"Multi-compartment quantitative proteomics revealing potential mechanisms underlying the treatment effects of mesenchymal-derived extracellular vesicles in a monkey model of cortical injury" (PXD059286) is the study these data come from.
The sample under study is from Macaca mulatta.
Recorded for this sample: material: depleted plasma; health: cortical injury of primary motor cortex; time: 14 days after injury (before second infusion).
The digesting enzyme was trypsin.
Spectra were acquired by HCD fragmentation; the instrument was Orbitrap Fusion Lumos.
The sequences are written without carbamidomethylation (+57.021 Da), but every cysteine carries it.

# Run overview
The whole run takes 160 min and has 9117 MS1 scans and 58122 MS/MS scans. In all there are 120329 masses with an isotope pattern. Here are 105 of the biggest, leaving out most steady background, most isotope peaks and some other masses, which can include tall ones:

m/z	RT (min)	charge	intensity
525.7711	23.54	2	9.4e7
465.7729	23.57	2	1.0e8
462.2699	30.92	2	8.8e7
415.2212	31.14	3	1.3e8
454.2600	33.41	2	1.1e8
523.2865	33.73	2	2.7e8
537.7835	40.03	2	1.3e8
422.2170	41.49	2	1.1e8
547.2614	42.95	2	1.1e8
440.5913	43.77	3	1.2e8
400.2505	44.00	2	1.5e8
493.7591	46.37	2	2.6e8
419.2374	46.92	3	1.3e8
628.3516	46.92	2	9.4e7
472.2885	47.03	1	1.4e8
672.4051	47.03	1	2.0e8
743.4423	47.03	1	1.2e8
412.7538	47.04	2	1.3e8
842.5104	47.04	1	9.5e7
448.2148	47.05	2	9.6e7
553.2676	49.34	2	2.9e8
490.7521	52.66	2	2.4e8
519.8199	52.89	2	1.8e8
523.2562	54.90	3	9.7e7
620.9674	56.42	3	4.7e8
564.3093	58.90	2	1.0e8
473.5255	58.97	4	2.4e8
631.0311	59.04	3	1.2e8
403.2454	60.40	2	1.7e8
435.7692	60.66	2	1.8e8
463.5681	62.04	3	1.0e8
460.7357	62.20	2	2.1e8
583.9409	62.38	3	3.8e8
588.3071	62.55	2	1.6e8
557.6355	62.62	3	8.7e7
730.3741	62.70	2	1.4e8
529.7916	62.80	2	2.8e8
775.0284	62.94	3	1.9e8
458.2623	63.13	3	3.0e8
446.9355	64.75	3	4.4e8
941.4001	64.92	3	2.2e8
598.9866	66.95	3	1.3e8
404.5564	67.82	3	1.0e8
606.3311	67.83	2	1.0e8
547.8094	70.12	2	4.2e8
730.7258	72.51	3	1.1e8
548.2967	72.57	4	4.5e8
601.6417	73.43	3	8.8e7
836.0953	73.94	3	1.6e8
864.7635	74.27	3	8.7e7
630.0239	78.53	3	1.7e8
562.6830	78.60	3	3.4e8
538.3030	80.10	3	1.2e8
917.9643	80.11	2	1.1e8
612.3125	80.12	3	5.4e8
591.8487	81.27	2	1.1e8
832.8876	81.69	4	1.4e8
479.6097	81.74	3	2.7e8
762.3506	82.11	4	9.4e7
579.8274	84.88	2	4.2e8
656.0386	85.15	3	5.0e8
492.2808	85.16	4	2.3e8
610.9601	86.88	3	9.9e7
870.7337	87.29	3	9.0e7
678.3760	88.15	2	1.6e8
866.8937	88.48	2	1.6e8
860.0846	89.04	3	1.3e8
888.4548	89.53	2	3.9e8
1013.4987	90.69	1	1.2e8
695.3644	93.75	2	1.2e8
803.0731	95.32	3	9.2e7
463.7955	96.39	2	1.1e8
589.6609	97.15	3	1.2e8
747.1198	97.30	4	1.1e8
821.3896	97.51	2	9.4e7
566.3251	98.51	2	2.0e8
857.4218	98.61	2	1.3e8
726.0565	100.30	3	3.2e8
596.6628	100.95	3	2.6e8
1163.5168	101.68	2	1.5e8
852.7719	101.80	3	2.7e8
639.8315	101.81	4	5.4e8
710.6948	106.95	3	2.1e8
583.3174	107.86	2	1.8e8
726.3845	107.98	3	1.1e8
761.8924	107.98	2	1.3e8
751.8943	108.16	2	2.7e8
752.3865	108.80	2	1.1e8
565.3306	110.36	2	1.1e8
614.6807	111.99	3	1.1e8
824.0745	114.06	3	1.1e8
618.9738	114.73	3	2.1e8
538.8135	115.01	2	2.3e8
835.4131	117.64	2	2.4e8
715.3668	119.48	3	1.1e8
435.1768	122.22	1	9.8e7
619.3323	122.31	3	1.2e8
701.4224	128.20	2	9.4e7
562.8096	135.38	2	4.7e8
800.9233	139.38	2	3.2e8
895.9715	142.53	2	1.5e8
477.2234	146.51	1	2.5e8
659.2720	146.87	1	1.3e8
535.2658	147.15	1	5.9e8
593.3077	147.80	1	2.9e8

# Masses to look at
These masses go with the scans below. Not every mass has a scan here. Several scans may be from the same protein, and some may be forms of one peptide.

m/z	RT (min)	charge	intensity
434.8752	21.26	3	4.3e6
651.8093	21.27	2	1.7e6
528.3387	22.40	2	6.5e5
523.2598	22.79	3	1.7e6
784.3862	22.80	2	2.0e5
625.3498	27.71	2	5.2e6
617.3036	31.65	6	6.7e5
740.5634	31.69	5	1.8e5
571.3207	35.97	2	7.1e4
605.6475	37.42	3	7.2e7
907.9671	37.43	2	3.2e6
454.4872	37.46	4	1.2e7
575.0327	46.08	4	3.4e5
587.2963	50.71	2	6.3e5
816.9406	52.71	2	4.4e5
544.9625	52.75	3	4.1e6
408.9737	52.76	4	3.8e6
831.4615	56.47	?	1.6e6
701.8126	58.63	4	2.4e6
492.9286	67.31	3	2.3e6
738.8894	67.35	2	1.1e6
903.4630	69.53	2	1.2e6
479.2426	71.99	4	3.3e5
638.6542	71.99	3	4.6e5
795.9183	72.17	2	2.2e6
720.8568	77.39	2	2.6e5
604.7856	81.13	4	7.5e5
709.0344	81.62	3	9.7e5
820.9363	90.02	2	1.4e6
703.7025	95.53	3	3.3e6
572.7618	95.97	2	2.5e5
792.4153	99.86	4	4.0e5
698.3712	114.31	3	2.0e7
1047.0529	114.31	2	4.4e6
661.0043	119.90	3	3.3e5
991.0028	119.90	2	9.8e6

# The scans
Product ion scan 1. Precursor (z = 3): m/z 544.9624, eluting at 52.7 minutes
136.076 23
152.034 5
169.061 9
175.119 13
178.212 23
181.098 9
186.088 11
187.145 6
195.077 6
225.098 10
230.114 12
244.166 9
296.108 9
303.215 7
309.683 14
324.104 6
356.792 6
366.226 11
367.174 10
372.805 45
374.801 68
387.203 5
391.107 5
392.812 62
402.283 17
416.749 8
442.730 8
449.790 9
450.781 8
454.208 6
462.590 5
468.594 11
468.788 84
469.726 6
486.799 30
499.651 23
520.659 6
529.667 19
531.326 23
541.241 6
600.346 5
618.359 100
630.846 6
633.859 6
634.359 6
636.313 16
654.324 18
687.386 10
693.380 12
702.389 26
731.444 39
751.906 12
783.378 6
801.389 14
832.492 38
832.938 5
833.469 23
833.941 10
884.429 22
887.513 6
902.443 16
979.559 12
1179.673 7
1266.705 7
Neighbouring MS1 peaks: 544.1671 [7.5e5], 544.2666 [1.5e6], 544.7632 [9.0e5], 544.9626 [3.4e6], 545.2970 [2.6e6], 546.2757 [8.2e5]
Peptide call: TQHSSLFTLSEVKR (confidence 99%)
Source protein: Cystatin kininogen-type domain-containing protein (KNG1, G7MK69)
Fragment matches:
175.119: y1
225.098: int(HS)
230.114: b2
303.215: y2
309.683: y5²⁺
366.226: y6²⁺
367.174: b3
402.283: y3
416.749: y7²⁺
454.208: b4
468.594: y12³⁺
531.326: y4
541.241: b5
600.346: y5-H2O
618.359: y5
633.859: y11²⁺
634.359: y11²⁺ iso1
636.313: b6-H2O
654.324: b6
693.380: y12-H2O²⁺
702.389: y12²⁺
731.444: y6
783.378: b7-H2O
801.389: b7
832.492: y7
884.429: b8-H2O
902.443: b8
979.559: y8
1179.673: y10
1266.705: y11

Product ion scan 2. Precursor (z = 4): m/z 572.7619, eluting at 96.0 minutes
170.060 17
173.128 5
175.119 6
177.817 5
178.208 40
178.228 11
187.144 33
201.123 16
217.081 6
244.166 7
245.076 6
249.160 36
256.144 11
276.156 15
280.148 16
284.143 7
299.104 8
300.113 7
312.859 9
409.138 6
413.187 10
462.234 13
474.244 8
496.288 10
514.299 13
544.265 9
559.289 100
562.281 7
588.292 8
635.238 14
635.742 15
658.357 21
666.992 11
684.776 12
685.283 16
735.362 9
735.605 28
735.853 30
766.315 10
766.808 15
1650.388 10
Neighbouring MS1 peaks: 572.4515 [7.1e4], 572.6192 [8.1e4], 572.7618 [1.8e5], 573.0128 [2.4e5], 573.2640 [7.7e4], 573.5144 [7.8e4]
Peptide call: KLGQSLDCNAEVYVVPWEK + an iron(III) ion in place of three protons (+52.911 Da) (site open) (confidence 90%)
Source protein: Cystatin kininogen-type domain-containing protein (KNG1, G7MK69)
Fragment matches:
276.156: y2
280.148: y4²⁺
462.234: y3
496.288: b5-H2O
514.299: b5
544.265: b10²⁺
559.289: y4
635.238: b11²⁺
635.742: b11²⁺ iso1
658.357: y5
684.776: b12²⁺
685.283: y11-NH3²⁺
766.315: b13²⁺

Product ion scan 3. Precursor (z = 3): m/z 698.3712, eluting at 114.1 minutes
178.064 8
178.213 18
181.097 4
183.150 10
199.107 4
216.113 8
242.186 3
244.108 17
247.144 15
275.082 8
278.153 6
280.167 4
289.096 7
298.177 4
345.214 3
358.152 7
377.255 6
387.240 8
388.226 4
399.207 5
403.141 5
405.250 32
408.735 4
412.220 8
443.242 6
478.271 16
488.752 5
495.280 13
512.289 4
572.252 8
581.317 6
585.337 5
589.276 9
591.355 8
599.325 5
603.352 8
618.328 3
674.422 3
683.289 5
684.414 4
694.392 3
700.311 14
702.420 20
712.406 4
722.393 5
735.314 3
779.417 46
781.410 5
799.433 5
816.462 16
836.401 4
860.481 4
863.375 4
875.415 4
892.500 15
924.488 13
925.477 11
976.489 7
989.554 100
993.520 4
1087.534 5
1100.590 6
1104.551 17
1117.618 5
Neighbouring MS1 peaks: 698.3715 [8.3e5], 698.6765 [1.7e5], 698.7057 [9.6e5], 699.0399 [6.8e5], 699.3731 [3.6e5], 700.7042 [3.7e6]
Peptide call: KIYPTVNCQPLGMISLMK (confidence 99%)
Source protein: Cystatin kininogen-type domain-containing protein (KNG1, G7MK69)
Fragment matches:
181.097: int(PT-H2O)
199.107: int(PT)
242.186: b2
275.082: int(NC)
278.153: y2
280.167: int(PTV-H2O)
289.096: int(CQ)
298.177: int(PTV)
377.255: a3
387.240: b3-H2O
388.226: b3-NH3
399.207: int(PLGM)
403.141: int(NCQ)
405.250: b3
408.735: b7²⁺
412.220: int(PTVN)
478.271: y4
488.752: b8²⁺
495.280: y9²⁺
512.289: int(PLGMI)
572.252: int(PTVNC)
585.337: b5-H2O
591.355: y5
599.325: int(PLGMIS)
603.352: b5
674.422: a6
684.414: b6-H2O
700.311: int(PTVNCQ)
702.420: b6
722.393: y6
779.417: y7
799.433: b7-NH3
816.462: b7
892.500: y8
976.489: b8
989.554: y9
1087.534: b9-NH3
1100.590: y10-NH3
1104.551: b9
1117.618: y10

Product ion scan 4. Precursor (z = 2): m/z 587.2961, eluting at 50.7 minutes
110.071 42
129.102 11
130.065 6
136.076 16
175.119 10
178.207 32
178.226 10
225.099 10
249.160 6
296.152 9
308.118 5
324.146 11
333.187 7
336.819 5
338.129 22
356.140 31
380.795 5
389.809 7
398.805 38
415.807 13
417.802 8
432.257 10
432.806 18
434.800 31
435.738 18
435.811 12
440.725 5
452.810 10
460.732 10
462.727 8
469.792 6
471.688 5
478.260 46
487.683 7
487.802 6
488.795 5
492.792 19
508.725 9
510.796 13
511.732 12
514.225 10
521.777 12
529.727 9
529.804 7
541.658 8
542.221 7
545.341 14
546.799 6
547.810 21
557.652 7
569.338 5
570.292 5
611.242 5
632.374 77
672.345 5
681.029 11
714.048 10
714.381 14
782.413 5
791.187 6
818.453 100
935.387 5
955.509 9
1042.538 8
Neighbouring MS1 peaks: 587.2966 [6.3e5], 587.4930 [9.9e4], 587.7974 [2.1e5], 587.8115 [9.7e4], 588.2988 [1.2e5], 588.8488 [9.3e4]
Peptide call: MSHWSLVTGR (confidence 99%)
Source protein: Apolipoprotein C-IV (APOC4, A0A5F8A7J9)
Fragment matches:
110.071: immonium H
175.119: y1
225.099: int(SH)
296.152: int(HW-CO)
324.146: int(HW)
333.187: y3
338.129: b3-H2O
356.140: b3
432.257: y4
462.727: b8-H2O²⁺
478.260: y8²⁺
514.225: a4
521.777: y9²⁺
542.221: b4
545.341: y5
611.242: b5-H2O
632.374: y6
818.453: y7
955.509: y8
1042.538: y9

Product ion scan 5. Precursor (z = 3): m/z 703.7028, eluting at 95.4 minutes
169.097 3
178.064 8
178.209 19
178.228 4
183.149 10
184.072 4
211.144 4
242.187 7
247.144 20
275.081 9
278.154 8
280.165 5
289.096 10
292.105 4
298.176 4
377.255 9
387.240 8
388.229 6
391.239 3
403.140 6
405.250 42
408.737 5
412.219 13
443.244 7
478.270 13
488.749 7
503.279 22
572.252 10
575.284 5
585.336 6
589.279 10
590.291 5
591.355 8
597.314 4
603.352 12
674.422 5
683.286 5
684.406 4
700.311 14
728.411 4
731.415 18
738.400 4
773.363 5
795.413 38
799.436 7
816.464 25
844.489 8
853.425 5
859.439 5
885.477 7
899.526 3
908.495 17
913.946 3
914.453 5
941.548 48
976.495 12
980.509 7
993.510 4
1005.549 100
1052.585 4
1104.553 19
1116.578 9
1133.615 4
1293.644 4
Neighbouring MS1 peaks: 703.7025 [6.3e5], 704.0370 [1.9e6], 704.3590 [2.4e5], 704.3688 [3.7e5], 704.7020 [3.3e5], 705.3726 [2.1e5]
Relative to scan 3, this peptide measures about 15.99 Da heavier. Recurring here: scan 3's b7, b7²⁺, b8, b8²⁺, b9, y2, y4 and y5. Moved by the same mass, divided by the ion's charge: that scan's y7 to 795.413, y8 to 908.495, y9 to 1005.549, y9²⁺ to 503.279, y10 to 1133.615.
Peptide call: KIYPTVNCQPLGM[+15.9949]ISLMK (confidence 99%)
Source protein: Cystatin kininogen-type domain-containing protein (KNG1, G7MK69)
Fragment matches:
183.149: int(PL-CO)
211.144: int(PL)
242.187: b2
275.081: int(NC)
278.154: y2
280.165: int(PTV-H2O)
289.096: int(CQ)
298.176: int(PTV)
377.255: a3
387.240: b3-H2O
391.239: y3
403.140: int(NCQ)
405.250: b3
408.737: b7²⁺
412.219: int(PTVN)
478.270: y4
488.749: b8²⁺
503.279: y9²⁺
572.252: int(PTVNC)
585.336: b5-H2O
591.355: y5
603.352: b5
684.406: b6-H2O
700.311: int(PTVNCQ)
731.415: y7-CH4SO
795.413: y7
799.436: b7-NH3
816.464: b7
908.495: y8
941.548: y9-CH4SO
976.495: b8
1005.549: y9
1104.553: b9
1116.578: y10-NH3
1133.615: y10
1293.644: y11

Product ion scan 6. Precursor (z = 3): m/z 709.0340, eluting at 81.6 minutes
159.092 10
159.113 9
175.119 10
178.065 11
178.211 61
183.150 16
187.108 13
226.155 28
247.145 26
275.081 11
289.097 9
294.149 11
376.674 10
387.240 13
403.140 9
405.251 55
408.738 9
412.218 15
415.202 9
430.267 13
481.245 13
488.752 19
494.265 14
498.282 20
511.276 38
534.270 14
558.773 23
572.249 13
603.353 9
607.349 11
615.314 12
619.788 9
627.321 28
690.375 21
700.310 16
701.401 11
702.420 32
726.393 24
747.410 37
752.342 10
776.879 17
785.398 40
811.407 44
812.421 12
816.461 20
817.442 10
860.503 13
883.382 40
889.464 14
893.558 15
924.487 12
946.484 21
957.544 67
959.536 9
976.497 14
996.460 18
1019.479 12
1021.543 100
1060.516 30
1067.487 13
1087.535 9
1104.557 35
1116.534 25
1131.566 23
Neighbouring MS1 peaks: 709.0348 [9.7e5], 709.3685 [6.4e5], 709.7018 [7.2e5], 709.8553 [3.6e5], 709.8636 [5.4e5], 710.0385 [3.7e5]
Compared with scan 5, the neutral mass is about 15.99 Da heavier. The peaks in common include that scan's b3, b5, b7, b7²⁺, b8, b8²⁺ and b9. Moved by the same mass: that scan's y2 to 294.149, y4 to 494.265, y5 to 607.349, y7 to 811.407, y8 to 924.487.
Peptide call: KIYPTVNCQPLGM[+15.9949]ISLM[+15.9949]K (confidence 99%)
Source protein: Cystatin kininogen-type domain-containing protein (KNG1, G7MK69)
Fragment matches:
294.149: y2
387.240: b3-H2O
403.140: int(NCQ)
405.251: b3
408.738: b7²⁺
412.218: int(PTVN)
415.202: int(PLGM[+15.9949])
430.267: y4-CH4SO
488.752: b8²⁺
494.265: y4
511.276: y9²⁺
572.249: int(PTVNC)
603.353: b5
607.349: y5
615.314: int(PLGM[+15.9949]IS)
700.310: int(PTVNCQ)
702.420: b6
747.410: y7-CH4SO
811.407: y7
816.461: b7
924.487: y8
957.544: y9-CH4SO
976.497: b8
1021.543: y9
1087.535: b9-NH3
1104.557: b9

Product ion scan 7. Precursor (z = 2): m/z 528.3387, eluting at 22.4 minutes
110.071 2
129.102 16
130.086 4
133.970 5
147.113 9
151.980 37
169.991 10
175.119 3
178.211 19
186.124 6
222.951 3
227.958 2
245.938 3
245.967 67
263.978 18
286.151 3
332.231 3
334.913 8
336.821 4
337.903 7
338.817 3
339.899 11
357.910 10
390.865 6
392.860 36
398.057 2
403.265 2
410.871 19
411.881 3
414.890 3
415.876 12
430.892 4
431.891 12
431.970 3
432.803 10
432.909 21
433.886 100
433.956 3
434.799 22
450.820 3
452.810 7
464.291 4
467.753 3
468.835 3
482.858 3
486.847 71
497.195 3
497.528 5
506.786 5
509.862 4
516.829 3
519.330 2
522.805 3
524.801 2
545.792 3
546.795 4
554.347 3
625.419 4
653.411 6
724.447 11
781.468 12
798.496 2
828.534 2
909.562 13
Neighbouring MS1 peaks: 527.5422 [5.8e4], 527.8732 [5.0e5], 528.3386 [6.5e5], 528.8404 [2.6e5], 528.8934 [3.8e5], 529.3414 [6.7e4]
Peptide call: ARVQVVAGKK (confidence 90%)
Source protein: Cystatin kininogen-type domain-containing protein (KNG1, G7MK69)
Fragment matches:
129.102: y1-H2O
130.086: y1-NH3
147.113: y1
332.231: y3
403.265: y4
519.330: prec-H2O²⁺
554.347: b5
625.419: a6
653.411: b6
724.447: b7
781.468: b8
828.534: y8
909.562: b9

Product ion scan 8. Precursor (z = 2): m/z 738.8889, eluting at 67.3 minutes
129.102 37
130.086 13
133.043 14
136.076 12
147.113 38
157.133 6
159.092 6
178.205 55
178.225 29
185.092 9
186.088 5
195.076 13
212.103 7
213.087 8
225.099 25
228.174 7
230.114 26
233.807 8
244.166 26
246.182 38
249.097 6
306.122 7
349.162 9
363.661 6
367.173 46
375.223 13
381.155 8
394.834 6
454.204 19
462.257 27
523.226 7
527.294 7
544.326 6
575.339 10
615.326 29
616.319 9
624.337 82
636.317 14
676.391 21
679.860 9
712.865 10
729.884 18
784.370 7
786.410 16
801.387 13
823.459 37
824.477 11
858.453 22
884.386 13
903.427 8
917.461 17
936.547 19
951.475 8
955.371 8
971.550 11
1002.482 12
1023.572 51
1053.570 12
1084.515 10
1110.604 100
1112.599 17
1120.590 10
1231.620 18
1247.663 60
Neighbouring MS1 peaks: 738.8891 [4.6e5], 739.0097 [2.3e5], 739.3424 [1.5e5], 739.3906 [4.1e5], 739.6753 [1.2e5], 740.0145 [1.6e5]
Compared with scan 1, this peptide measures about 156.10 Da lighter. Shared peaks include scan 1's b2, b3, b4 and b7. Shifted by that mass: that scan's y2 to 147.113 (y1 here), y3 to 246.182 (y2 here), y4 to 375.223 (y3 here), y5 to 462.257 (y4 here), y6 to 575.339 (y5 here).
Peptide call: TQHSSLFTLSEVK (confidence 99%)
Source protein: Cystatin kininogen-type domain-containing protein (KNG1, G7MK69)
Fragment matches:
129.102: y1-H2O
130.086: y1-NH3
147.113: y1
212.103: b2-H2O
213.087: b2-NH3
225.099: int(HS)
230.114: b2
246.182: y2
349.162: b3-H2O
367.173: b3
375.223: y3
454.204: b4
462.257: y4
523.226: b5-H2O
575.339: y5
615.326: y11-H2O²⁺
624.337: y11²⁺
636.317: b6-H2O
676.391: y6
679.860: y12-NH3²⁺
729.884: prec-H2O²⁺
784.370: b7-NH3
801.387: b7
823.459: y7
936.547: y8
1023.572: y9
1110.604: y10
1247.663: y11

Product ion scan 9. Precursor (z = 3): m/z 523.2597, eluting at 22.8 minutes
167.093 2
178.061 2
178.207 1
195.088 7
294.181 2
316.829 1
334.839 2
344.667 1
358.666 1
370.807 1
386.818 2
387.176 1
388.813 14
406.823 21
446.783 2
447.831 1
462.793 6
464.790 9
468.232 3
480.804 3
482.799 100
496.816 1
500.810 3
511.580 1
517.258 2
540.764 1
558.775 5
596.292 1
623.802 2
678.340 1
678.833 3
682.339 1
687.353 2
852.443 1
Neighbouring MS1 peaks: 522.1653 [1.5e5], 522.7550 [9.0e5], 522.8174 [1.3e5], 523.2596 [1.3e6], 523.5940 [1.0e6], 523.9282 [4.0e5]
Peptide call: GHQQQHGLGHGHKF (confidence 90%)
Source protein: Cystatin kininogen-type domain-containing protein (KNG1, G7MK69)
Fragment matches:
167.093: a2
195.088: b2
294.181: y2
358.666: b6²⁺
387.176: b7²⁺
517.258: prec-H2O³⁺
540.764: b10²⁺
678.833: y12-NH3²⁺
682.339: y6
687.353: y12²⁺
852.443: y8

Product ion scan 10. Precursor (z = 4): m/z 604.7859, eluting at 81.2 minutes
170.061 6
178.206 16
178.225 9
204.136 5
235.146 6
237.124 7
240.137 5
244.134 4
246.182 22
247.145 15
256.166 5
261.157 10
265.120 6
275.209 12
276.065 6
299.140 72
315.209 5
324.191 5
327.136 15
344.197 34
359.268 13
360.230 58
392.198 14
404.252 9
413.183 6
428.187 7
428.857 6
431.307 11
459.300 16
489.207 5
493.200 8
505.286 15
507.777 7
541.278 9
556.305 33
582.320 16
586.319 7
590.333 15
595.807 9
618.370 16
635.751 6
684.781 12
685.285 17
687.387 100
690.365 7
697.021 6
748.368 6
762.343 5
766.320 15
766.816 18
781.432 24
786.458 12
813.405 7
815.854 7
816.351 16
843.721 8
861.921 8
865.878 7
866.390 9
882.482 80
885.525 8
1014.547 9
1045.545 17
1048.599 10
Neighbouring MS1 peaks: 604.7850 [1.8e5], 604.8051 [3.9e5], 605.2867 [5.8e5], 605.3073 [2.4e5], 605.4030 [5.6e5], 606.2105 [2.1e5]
Peptide call: KLGQSLDCNAEVYVVPWEKK with an iron(III) ion in place of three protons (+52.911 Da) (unlocalised) (confidence 40%)
Source protein: Cystatin kininogen-type domain-containing protein (KNG1, G7MK69), if the peptide is right
Fragment matches:
275.209: y2
344.197: y5²⁺
404.252: y3
413.183: int(PWE)
541.278: y13³⁺
590.333: y4
684.781: b12²⁺
685.285: b12²⁺ iso1
687.387: y5
766.320: b13²⁺
766.816: b13²⁺ iso1
786.458: y6
815.854: b14²⁺
885.525: y7
1048.599: y8

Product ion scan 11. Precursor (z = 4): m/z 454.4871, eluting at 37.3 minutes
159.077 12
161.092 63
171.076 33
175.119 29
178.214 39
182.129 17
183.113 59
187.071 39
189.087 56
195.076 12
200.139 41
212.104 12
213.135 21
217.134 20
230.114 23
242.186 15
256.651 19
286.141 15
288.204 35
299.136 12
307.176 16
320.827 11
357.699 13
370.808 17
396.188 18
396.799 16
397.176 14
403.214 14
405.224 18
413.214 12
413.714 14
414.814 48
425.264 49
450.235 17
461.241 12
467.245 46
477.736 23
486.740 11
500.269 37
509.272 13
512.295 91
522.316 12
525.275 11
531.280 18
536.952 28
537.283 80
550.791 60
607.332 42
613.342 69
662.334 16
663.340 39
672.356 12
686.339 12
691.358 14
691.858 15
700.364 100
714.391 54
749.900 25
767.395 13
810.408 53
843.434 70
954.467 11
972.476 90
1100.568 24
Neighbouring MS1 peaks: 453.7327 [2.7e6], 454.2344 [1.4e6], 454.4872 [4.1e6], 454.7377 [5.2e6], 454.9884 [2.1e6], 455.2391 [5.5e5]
Peptide call: STQVGEIKEETTSHLR (confidence 99%)
Source protein: a variant or close relative of Cystatin kininogen-type domain-containing protein (KNG1, G7MK69)
Fragment matches:
159.077: int(GE-CO)
161.092: a2
171.076: b2-H2O
175.119: y1
187.071: int(GE)
189.087: b2
212.104: int(TQ-H2O)
213.135: y3²⁺
230.114: int(TQ)
242.186: int(IK)
256.651: y4²⁺
286.141: int(VGE)
288.204: y2
299.136: b3-H2O
307.176: y5²⁺
357.699: y6²⁺
405.224: y10³⁺
413.214: y7-H2O²⁺
425.264: y3
450.235: prec-NH3⁴⁺
467.245: y12³⁺
477.736: y8-H2O²⁺
486.740: y8²⁺
500.269: y13³⁺
512.295: y4
550.791: y9²⁺
607.332: y10²⁺
613.342: y5
663.340: y11-NH3²⁺
691.358: y12-H2O²⁺
691.858: y12-H2O²⁺ iso1
700.364: y12²⁺
714.391: y6
749.900: y13²⁺
843.434: y7
954.467: y8-H2O
972.476: y8
1100.568: y9

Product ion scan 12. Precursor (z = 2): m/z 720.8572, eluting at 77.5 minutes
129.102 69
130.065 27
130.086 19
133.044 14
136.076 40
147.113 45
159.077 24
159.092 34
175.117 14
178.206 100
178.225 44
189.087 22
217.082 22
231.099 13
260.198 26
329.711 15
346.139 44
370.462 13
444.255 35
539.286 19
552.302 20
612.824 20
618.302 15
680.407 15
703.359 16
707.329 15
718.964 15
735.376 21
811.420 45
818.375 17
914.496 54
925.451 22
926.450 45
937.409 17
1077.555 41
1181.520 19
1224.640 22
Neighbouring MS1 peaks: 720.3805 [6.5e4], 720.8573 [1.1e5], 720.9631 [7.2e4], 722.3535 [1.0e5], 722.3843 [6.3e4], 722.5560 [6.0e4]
Peptide call: DTFYSFKYEIK (confidence 99%)
Source protein: Cystatin kininogen-type domain-containing protein (KNG1, G7MK69)
Fragment matches:
129.102: y1-H2O
130.086: y1-NH3
136.076: immonium Y
147.113: y1
189.087: a2
217.082: b2
260.198: y2
346.139: b3-H2O
539.286: y8²⁺
552.302: y4
612.824: y9²⁺
680.407: y5
914.496: y7
1077.555: y8
1181.520: b9
1224.640: y9

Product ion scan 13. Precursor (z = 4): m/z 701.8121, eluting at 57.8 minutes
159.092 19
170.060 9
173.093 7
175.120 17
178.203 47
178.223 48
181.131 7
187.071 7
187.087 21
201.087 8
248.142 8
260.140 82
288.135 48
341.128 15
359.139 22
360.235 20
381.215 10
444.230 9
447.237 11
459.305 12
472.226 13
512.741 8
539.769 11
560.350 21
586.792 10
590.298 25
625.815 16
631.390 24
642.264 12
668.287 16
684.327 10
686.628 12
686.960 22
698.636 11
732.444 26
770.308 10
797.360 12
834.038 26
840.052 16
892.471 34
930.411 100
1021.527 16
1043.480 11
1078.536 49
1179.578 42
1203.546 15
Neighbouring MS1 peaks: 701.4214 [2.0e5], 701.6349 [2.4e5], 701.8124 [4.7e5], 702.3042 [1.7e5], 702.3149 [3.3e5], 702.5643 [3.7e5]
Peptide call: TWQDCDYKDAAEAATGECTATVGKR (confidence 99%)
Source protein: Cystatin kininogen-type domain-containing protein (KNG1, G7MK69)
Fragment matches:
159.092: immonium W
173.093: int(AT)
175.120: y1
187.071: int(DA)
201.087: int(AE)
260.140: a2
288.135: b2
360.235: y3
459.305: y4
539.769: y10²⁺
560.350: y5
590.298: y11²⁺
625.815: y12²⁺
631.390: y6
642.264: b10²⁺
732.444: y7
892.471: y8
1021.527: y9
1078.536: y10
1179.578: y11

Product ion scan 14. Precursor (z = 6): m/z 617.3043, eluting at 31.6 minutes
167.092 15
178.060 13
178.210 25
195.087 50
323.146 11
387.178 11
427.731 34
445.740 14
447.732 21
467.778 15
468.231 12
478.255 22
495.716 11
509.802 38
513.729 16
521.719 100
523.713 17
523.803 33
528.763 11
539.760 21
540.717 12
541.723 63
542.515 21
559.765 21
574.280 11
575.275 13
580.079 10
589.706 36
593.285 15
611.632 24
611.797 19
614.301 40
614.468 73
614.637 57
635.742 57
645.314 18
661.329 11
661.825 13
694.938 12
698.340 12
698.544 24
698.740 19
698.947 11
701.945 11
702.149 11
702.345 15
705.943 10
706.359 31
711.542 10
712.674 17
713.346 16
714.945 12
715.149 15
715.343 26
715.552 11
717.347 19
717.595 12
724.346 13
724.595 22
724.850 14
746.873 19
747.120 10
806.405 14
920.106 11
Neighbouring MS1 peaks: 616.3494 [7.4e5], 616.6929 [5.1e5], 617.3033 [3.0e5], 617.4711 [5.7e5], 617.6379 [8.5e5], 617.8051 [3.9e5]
Peptide call: GHQQQHGLGHGHKFKLDDDLEHQGGHVLDHGHK (confidence 90%)
Source protein: Cystatin kininogen-type domain-containing protein (KNG1, G7MK69)
Fragment matches:
167.092: a2
195.087: b2
323.146: b3
387.178: b7²⁺
468.231: b13³⁺
478.255: y4
528.763: y10²⁺
575.275: y5-H2O
593.285: y5
614.301: prec-H2O⁶⁺
614.468: prec-NH3⁶⁺
614.637: prec-NH3⁶⁺ iso1
661.329: y12²⁺
661.825: y12²⁺ iso1
706.359: y6
712.674: b19³⁺
717.347: y19³⁺

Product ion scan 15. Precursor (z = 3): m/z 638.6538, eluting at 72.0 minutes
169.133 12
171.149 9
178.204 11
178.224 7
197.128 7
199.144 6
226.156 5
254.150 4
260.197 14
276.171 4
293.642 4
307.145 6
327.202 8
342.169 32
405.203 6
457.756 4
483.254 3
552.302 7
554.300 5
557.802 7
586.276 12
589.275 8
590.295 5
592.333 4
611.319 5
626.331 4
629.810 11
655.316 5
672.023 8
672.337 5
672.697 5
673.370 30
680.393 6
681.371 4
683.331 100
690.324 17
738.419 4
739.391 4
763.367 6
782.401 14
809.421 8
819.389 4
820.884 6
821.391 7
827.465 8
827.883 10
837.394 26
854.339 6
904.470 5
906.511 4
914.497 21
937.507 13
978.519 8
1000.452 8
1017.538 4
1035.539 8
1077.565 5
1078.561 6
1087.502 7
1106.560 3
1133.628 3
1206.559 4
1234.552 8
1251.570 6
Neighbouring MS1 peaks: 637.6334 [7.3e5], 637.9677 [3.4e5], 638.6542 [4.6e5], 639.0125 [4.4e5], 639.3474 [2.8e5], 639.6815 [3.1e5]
Relative to scan 12, this peptide measures about 473.24 Da heavier. The peaks in common include that scan's y2, y4, y5, y7 and y8. Moved by the same mass: scan 12's b2 to 690.324 (b6 here).
Peptide call: MVRSDTFYSFKYEIK (confidence 99%)
Source protein: Cystatin kininogen-type domain-containing protein (KNG1, G7MK69)
Fragment matches:
260.197: y2
457.756: y7²⁺
552.302: y4
589.275: b5
680.393: y5
690.324: b6
763.367: b12²⁺
819.389: b7-H2O
827.465: y6
827.883: b13²⁺
837.394: b7
914.497: y7
1000.452: b8
1077.565: y8
1078.561: y8 iso1
1087.502: b9
1206.559: a10
1234.552: b10

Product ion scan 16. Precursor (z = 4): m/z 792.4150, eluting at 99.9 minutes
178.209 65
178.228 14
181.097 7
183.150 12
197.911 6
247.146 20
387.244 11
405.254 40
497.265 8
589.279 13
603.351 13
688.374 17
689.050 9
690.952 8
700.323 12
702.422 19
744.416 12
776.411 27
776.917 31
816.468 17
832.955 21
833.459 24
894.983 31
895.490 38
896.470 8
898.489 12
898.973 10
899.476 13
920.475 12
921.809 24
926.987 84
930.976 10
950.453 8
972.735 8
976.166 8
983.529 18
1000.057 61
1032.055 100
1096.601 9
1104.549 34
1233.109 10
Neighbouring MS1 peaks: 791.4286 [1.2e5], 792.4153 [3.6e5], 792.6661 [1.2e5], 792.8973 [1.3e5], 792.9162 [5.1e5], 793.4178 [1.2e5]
Compared with scan 6, the neutral mass is about 1041.55 Da heavier. Shared peaks include that scan's b3, b5, b6, b7 and b9. Moved by the same mass, divided by the ion's charge: scan 6's y9²⁺ to 1032.055 (y18²⁺ here).
Peptide call: KIYPTVNCQPLGMISLM[+15.9949]KRPP[+15.9949]GFSPFR (confidence 75%); else KIYPTVNCQPLGMISLM[+15.9949]KRP[+15.9949]PGFSPFR (confidence 5%); else KIYPTVNCQPLGMISLM[+15.9949]KRPPGFSP[+15.9949]FR (confidence 5%)
Positional isomers that this scan does not fully resolve.
Source protein: Cystatin kininogen-type domain-containing protein (KNG1, G7MK69)
Fragment matches (first sequence):
387.244: b3-H2O
405.254: b3
603.351: b5
688.374: y18³⁺
702.422: b6
744.416: y13-CH4SO²⁺
776.411: y13²⁺
776.917: y13²⁺ iso1
816.468: b7
832.955: y14²⁺
833.459: y14²⁺ iso1
894.983: y16-CH4SO²⁺
895.490: y16-CH4SO²⁺ iso1
898.489: y15²⁺
899.476: b16-H2O²⁺
920.475: y8
926.987: y16²⁺
983.529: y17²⁺
1000.057: y18-CH4SO²⁺
1032.055: y18²⁺
1104.549: b9
1233.109: y21²⁺

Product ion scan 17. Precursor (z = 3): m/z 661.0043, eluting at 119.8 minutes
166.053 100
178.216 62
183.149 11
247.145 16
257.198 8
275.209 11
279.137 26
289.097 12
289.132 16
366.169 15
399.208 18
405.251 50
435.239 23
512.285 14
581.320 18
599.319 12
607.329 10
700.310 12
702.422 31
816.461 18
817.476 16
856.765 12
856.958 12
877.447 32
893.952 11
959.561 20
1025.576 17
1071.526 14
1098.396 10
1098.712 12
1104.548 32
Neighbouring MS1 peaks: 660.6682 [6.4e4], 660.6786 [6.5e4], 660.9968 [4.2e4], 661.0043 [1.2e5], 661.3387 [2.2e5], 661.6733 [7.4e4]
Against scan 5, the neutral mass is about 128.10 Da lighter. Shared peaks include scan 5's b3, b7 and b9. Shifted by that mass: that scan's y9 to 877.447 (y8 here).
Peptide call: KIYPTVNCQPLGMISLM[+15.9949] (confidence 90%)
Source protein: Cystatin kininogen-type domain-containing protein (KNG1, G7MK69)
Fragment matches:
166.053: y1
279.137: y2
289.097: int(CQ)
366.169: y3
399.208: int(PLGM)
405.251: b3
599.319: int(PLGMIS)
700.310: int(PTVNCQ)
702.422: b6
816.461: b7
877.447: y8
1104.548: b9

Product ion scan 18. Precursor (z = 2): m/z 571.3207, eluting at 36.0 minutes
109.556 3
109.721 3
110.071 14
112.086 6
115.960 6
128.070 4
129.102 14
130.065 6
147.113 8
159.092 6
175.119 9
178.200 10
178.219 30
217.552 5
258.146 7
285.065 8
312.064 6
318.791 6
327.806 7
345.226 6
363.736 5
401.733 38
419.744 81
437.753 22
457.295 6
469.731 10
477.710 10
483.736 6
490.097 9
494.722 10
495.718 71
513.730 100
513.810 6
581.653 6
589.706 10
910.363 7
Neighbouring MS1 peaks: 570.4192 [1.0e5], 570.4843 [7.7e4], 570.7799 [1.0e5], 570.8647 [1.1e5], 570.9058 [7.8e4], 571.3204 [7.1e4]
Peptide call: none found

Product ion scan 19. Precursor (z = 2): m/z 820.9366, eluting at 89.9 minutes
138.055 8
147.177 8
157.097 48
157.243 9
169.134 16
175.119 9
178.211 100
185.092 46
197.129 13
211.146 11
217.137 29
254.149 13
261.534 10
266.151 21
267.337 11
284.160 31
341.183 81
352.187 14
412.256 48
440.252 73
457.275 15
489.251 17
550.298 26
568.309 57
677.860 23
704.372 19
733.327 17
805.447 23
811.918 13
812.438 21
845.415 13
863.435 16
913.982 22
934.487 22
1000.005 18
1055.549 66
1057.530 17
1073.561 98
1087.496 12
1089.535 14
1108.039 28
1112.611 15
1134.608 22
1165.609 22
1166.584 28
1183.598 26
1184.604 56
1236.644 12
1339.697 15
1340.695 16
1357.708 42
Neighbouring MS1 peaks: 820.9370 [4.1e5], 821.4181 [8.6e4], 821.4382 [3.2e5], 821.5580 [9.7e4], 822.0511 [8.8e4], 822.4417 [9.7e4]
Peptide call: no confident match

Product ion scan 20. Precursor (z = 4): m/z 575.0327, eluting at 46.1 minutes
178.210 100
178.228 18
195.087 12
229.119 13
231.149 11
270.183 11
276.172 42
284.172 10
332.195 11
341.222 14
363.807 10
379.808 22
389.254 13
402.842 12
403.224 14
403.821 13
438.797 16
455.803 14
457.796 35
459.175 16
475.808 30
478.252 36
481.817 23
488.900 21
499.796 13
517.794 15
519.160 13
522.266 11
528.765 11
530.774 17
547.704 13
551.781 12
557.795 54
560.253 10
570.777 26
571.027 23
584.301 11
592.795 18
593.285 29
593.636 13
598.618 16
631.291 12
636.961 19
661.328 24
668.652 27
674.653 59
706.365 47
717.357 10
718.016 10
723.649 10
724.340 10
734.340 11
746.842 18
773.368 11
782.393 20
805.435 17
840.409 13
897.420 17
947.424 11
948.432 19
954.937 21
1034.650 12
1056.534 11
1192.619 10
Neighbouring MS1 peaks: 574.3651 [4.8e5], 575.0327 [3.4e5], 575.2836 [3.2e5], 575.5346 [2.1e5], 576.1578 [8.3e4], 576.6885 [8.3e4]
Against scan 14, this peptide measures about 1401.68 Da lighter. Recurring here: scan 14's y4, y5, y6, y10²⁺, y12²⁺ and y19³⁺.
Peptide call: FKLDDDLEHQGGHVLDHGHK (confidence 99%)
Source protein: Cystatin kininogen-type domain-containing protein (KNG1, G7MK69)
Fragment matches:
276.172: b2
284.172: y2
389.254: b3
403.224: y7²⁺
459.175: int(LDDD)
478.252: y4
528.765: y10²⁺
570.777: prec-NH3⁴⁺
571.027: prec-NH3⁴⁺ iso1
592.795: y11²⁺
593.285: y5
598.618: y16³⁺
636.961: y17³⁺
661.328: y12²⁺
674.653: y18³⁺
706.365: y6
717.357: y19³⁺
734.340: b6
746.842: b13²⁺
782.393: y14²⁺
805.435: y7
897.420: y16²⁺
954.937: y17²⁺
1056.534: y10

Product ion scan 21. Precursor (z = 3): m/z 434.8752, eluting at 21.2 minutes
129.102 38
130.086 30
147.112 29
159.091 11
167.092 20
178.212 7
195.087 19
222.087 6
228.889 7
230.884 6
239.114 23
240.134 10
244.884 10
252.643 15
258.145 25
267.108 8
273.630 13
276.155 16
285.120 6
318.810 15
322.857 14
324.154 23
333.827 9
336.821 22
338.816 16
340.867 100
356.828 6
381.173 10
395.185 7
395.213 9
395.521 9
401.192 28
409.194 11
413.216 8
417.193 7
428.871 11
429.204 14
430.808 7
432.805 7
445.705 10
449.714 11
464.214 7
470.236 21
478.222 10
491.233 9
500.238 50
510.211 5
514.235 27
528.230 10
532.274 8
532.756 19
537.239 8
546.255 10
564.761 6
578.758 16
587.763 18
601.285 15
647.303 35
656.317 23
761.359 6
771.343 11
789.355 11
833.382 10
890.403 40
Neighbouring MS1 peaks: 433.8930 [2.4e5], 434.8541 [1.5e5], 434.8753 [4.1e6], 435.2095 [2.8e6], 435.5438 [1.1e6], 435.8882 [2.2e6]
Peptide call: THRHDWGHEK (confidence 99%)
Source protein: Cystatin kininogen-type domain-containing protein (KNG1, G7MK69)
Fragment matches:
129.102: y1-H2O
130.086: y1-NH3
147.112: y1
159.091: immonium W
167.092: int(GH-CO)
195.087: int(GH)
239.114: b2
258.145: y2-H2O
267.108: int(HE)
276.155: y2
324.154: b5²⁺
395.213: b3
401.192: y9³⁺
409.194: int(RHD)
413.216: y3
417.193: b6²⁺
428.871: prec-H2O³⁺
429.204: prec-NH3³⁺
445.705: b7²⁺
470.236: y4
510.211: int(WGHE)
514.235: b8²⁺
532.274: b4
532.756: y8²⁺
546.255: int(HRHD)
578.758: b9²⁺
601.285: y9²⁺
647.303: b5
656.317: y5
771.343: y6
833.382: b6
890.403: b7

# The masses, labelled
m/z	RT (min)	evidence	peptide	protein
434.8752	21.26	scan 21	THRHDWGHEK	KNG1
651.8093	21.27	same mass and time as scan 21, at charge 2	THRHDWGHEK	KNG1
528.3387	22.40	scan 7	ARVQVVAGKK	KNG1
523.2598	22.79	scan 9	GHQQQHGLGHGHKF	KNG1
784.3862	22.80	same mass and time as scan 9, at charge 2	GHQQQHGLGHGHKF	KNG1
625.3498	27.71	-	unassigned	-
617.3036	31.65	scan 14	GHQQQHGLGHGHKFKLDDDLEHQGGHVLDHGHK	KNG1
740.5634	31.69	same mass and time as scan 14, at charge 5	GHQQQHGLGHGHKFKLDDDLEHQGGHVLDHGHK	KNG1
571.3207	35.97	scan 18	unassigned	-
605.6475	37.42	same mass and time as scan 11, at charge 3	STQVGEIKEETTSHLR	a variant or close relative of KNG1
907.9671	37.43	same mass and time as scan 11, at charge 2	STQVGEIKEETTSHLR	a variant or close relative of KNG1
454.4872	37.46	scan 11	STQVGEIKEETTSHLR	a variant or close relative of KNG1
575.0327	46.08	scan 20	FKLDDDLEHQGGHVLDHGHK	KNG1
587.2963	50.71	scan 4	MSHWSLVTGR	APOC4
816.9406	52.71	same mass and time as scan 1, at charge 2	TQHSSLFTLSEVKR	KNG1
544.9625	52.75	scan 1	TQHSSLFTLSEVKR	KNG1
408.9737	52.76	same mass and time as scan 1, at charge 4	TQHSSLFTLSEVKR	KNG1
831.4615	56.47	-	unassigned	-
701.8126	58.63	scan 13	TWQDCDYKDAAEAATGECTATVGKR	KNG1
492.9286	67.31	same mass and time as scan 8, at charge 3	TQHSSLFTLSEVK	KNG1
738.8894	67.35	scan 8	TQHSSLFTLSEVK	KNG1
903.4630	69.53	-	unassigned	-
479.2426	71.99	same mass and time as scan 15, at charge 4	MVRSDTFYSFKYEIK	KNG1
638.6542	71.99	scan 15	MVRSDTFYSFKYEIK	KNG1
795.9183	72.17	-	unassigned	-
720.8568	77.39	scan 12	DTFYSFKYEIK	KNG1
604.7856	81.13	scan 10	KLGQSLDCNAEVYVVPWEKK with an iron(III) ion in place of three protons (+52.911 Da); the site is not settled (only a guess)	KNG1, if the peptide is right
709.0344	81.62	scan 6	KIYPTVNCQPLGM[+15.9949]ISLM[+15.9949]K	KNG1
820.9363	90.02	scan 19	unassigned	-
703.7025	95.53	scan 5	KIYPTVNCQPLGM[+15.9949]ISLMK	KNG1
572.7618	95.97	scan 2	KLGQSLDCNAEVYVVPWEK with an iron(III) ion in place of three protons (+52.911 Da); the site is not settled	KNG1
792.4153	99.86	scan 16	KIYPTVNCQPLGMISLM[+15.9949]KRPP[+15.9949]GFSPFR (site uncertain)	KNG1
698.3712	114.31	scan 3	KIYPTVNCQPLGMISLMK	KNG1
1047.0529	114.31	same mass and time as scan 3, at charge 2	KIYPTVNCQPLGMISLMK	KNG1
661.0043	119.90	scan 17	KIYPTVNCQPLGMISLM[+15.9949]	KNG1
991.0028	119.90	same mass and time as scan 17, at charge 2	KIYPTVNCQPLGMISLM[+15.9949]	KNG1

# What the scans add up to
- Scans 1, 2, 3, 5, 6, 7, 8, 9, 11, 12, 13, 14, 15, 16, 17, 20 and 21: 15 peptides of Cystatin kininogen-type domain-containing protein (KNG1, G7MK69) or of its close relatives. Scan 10 may belong here too.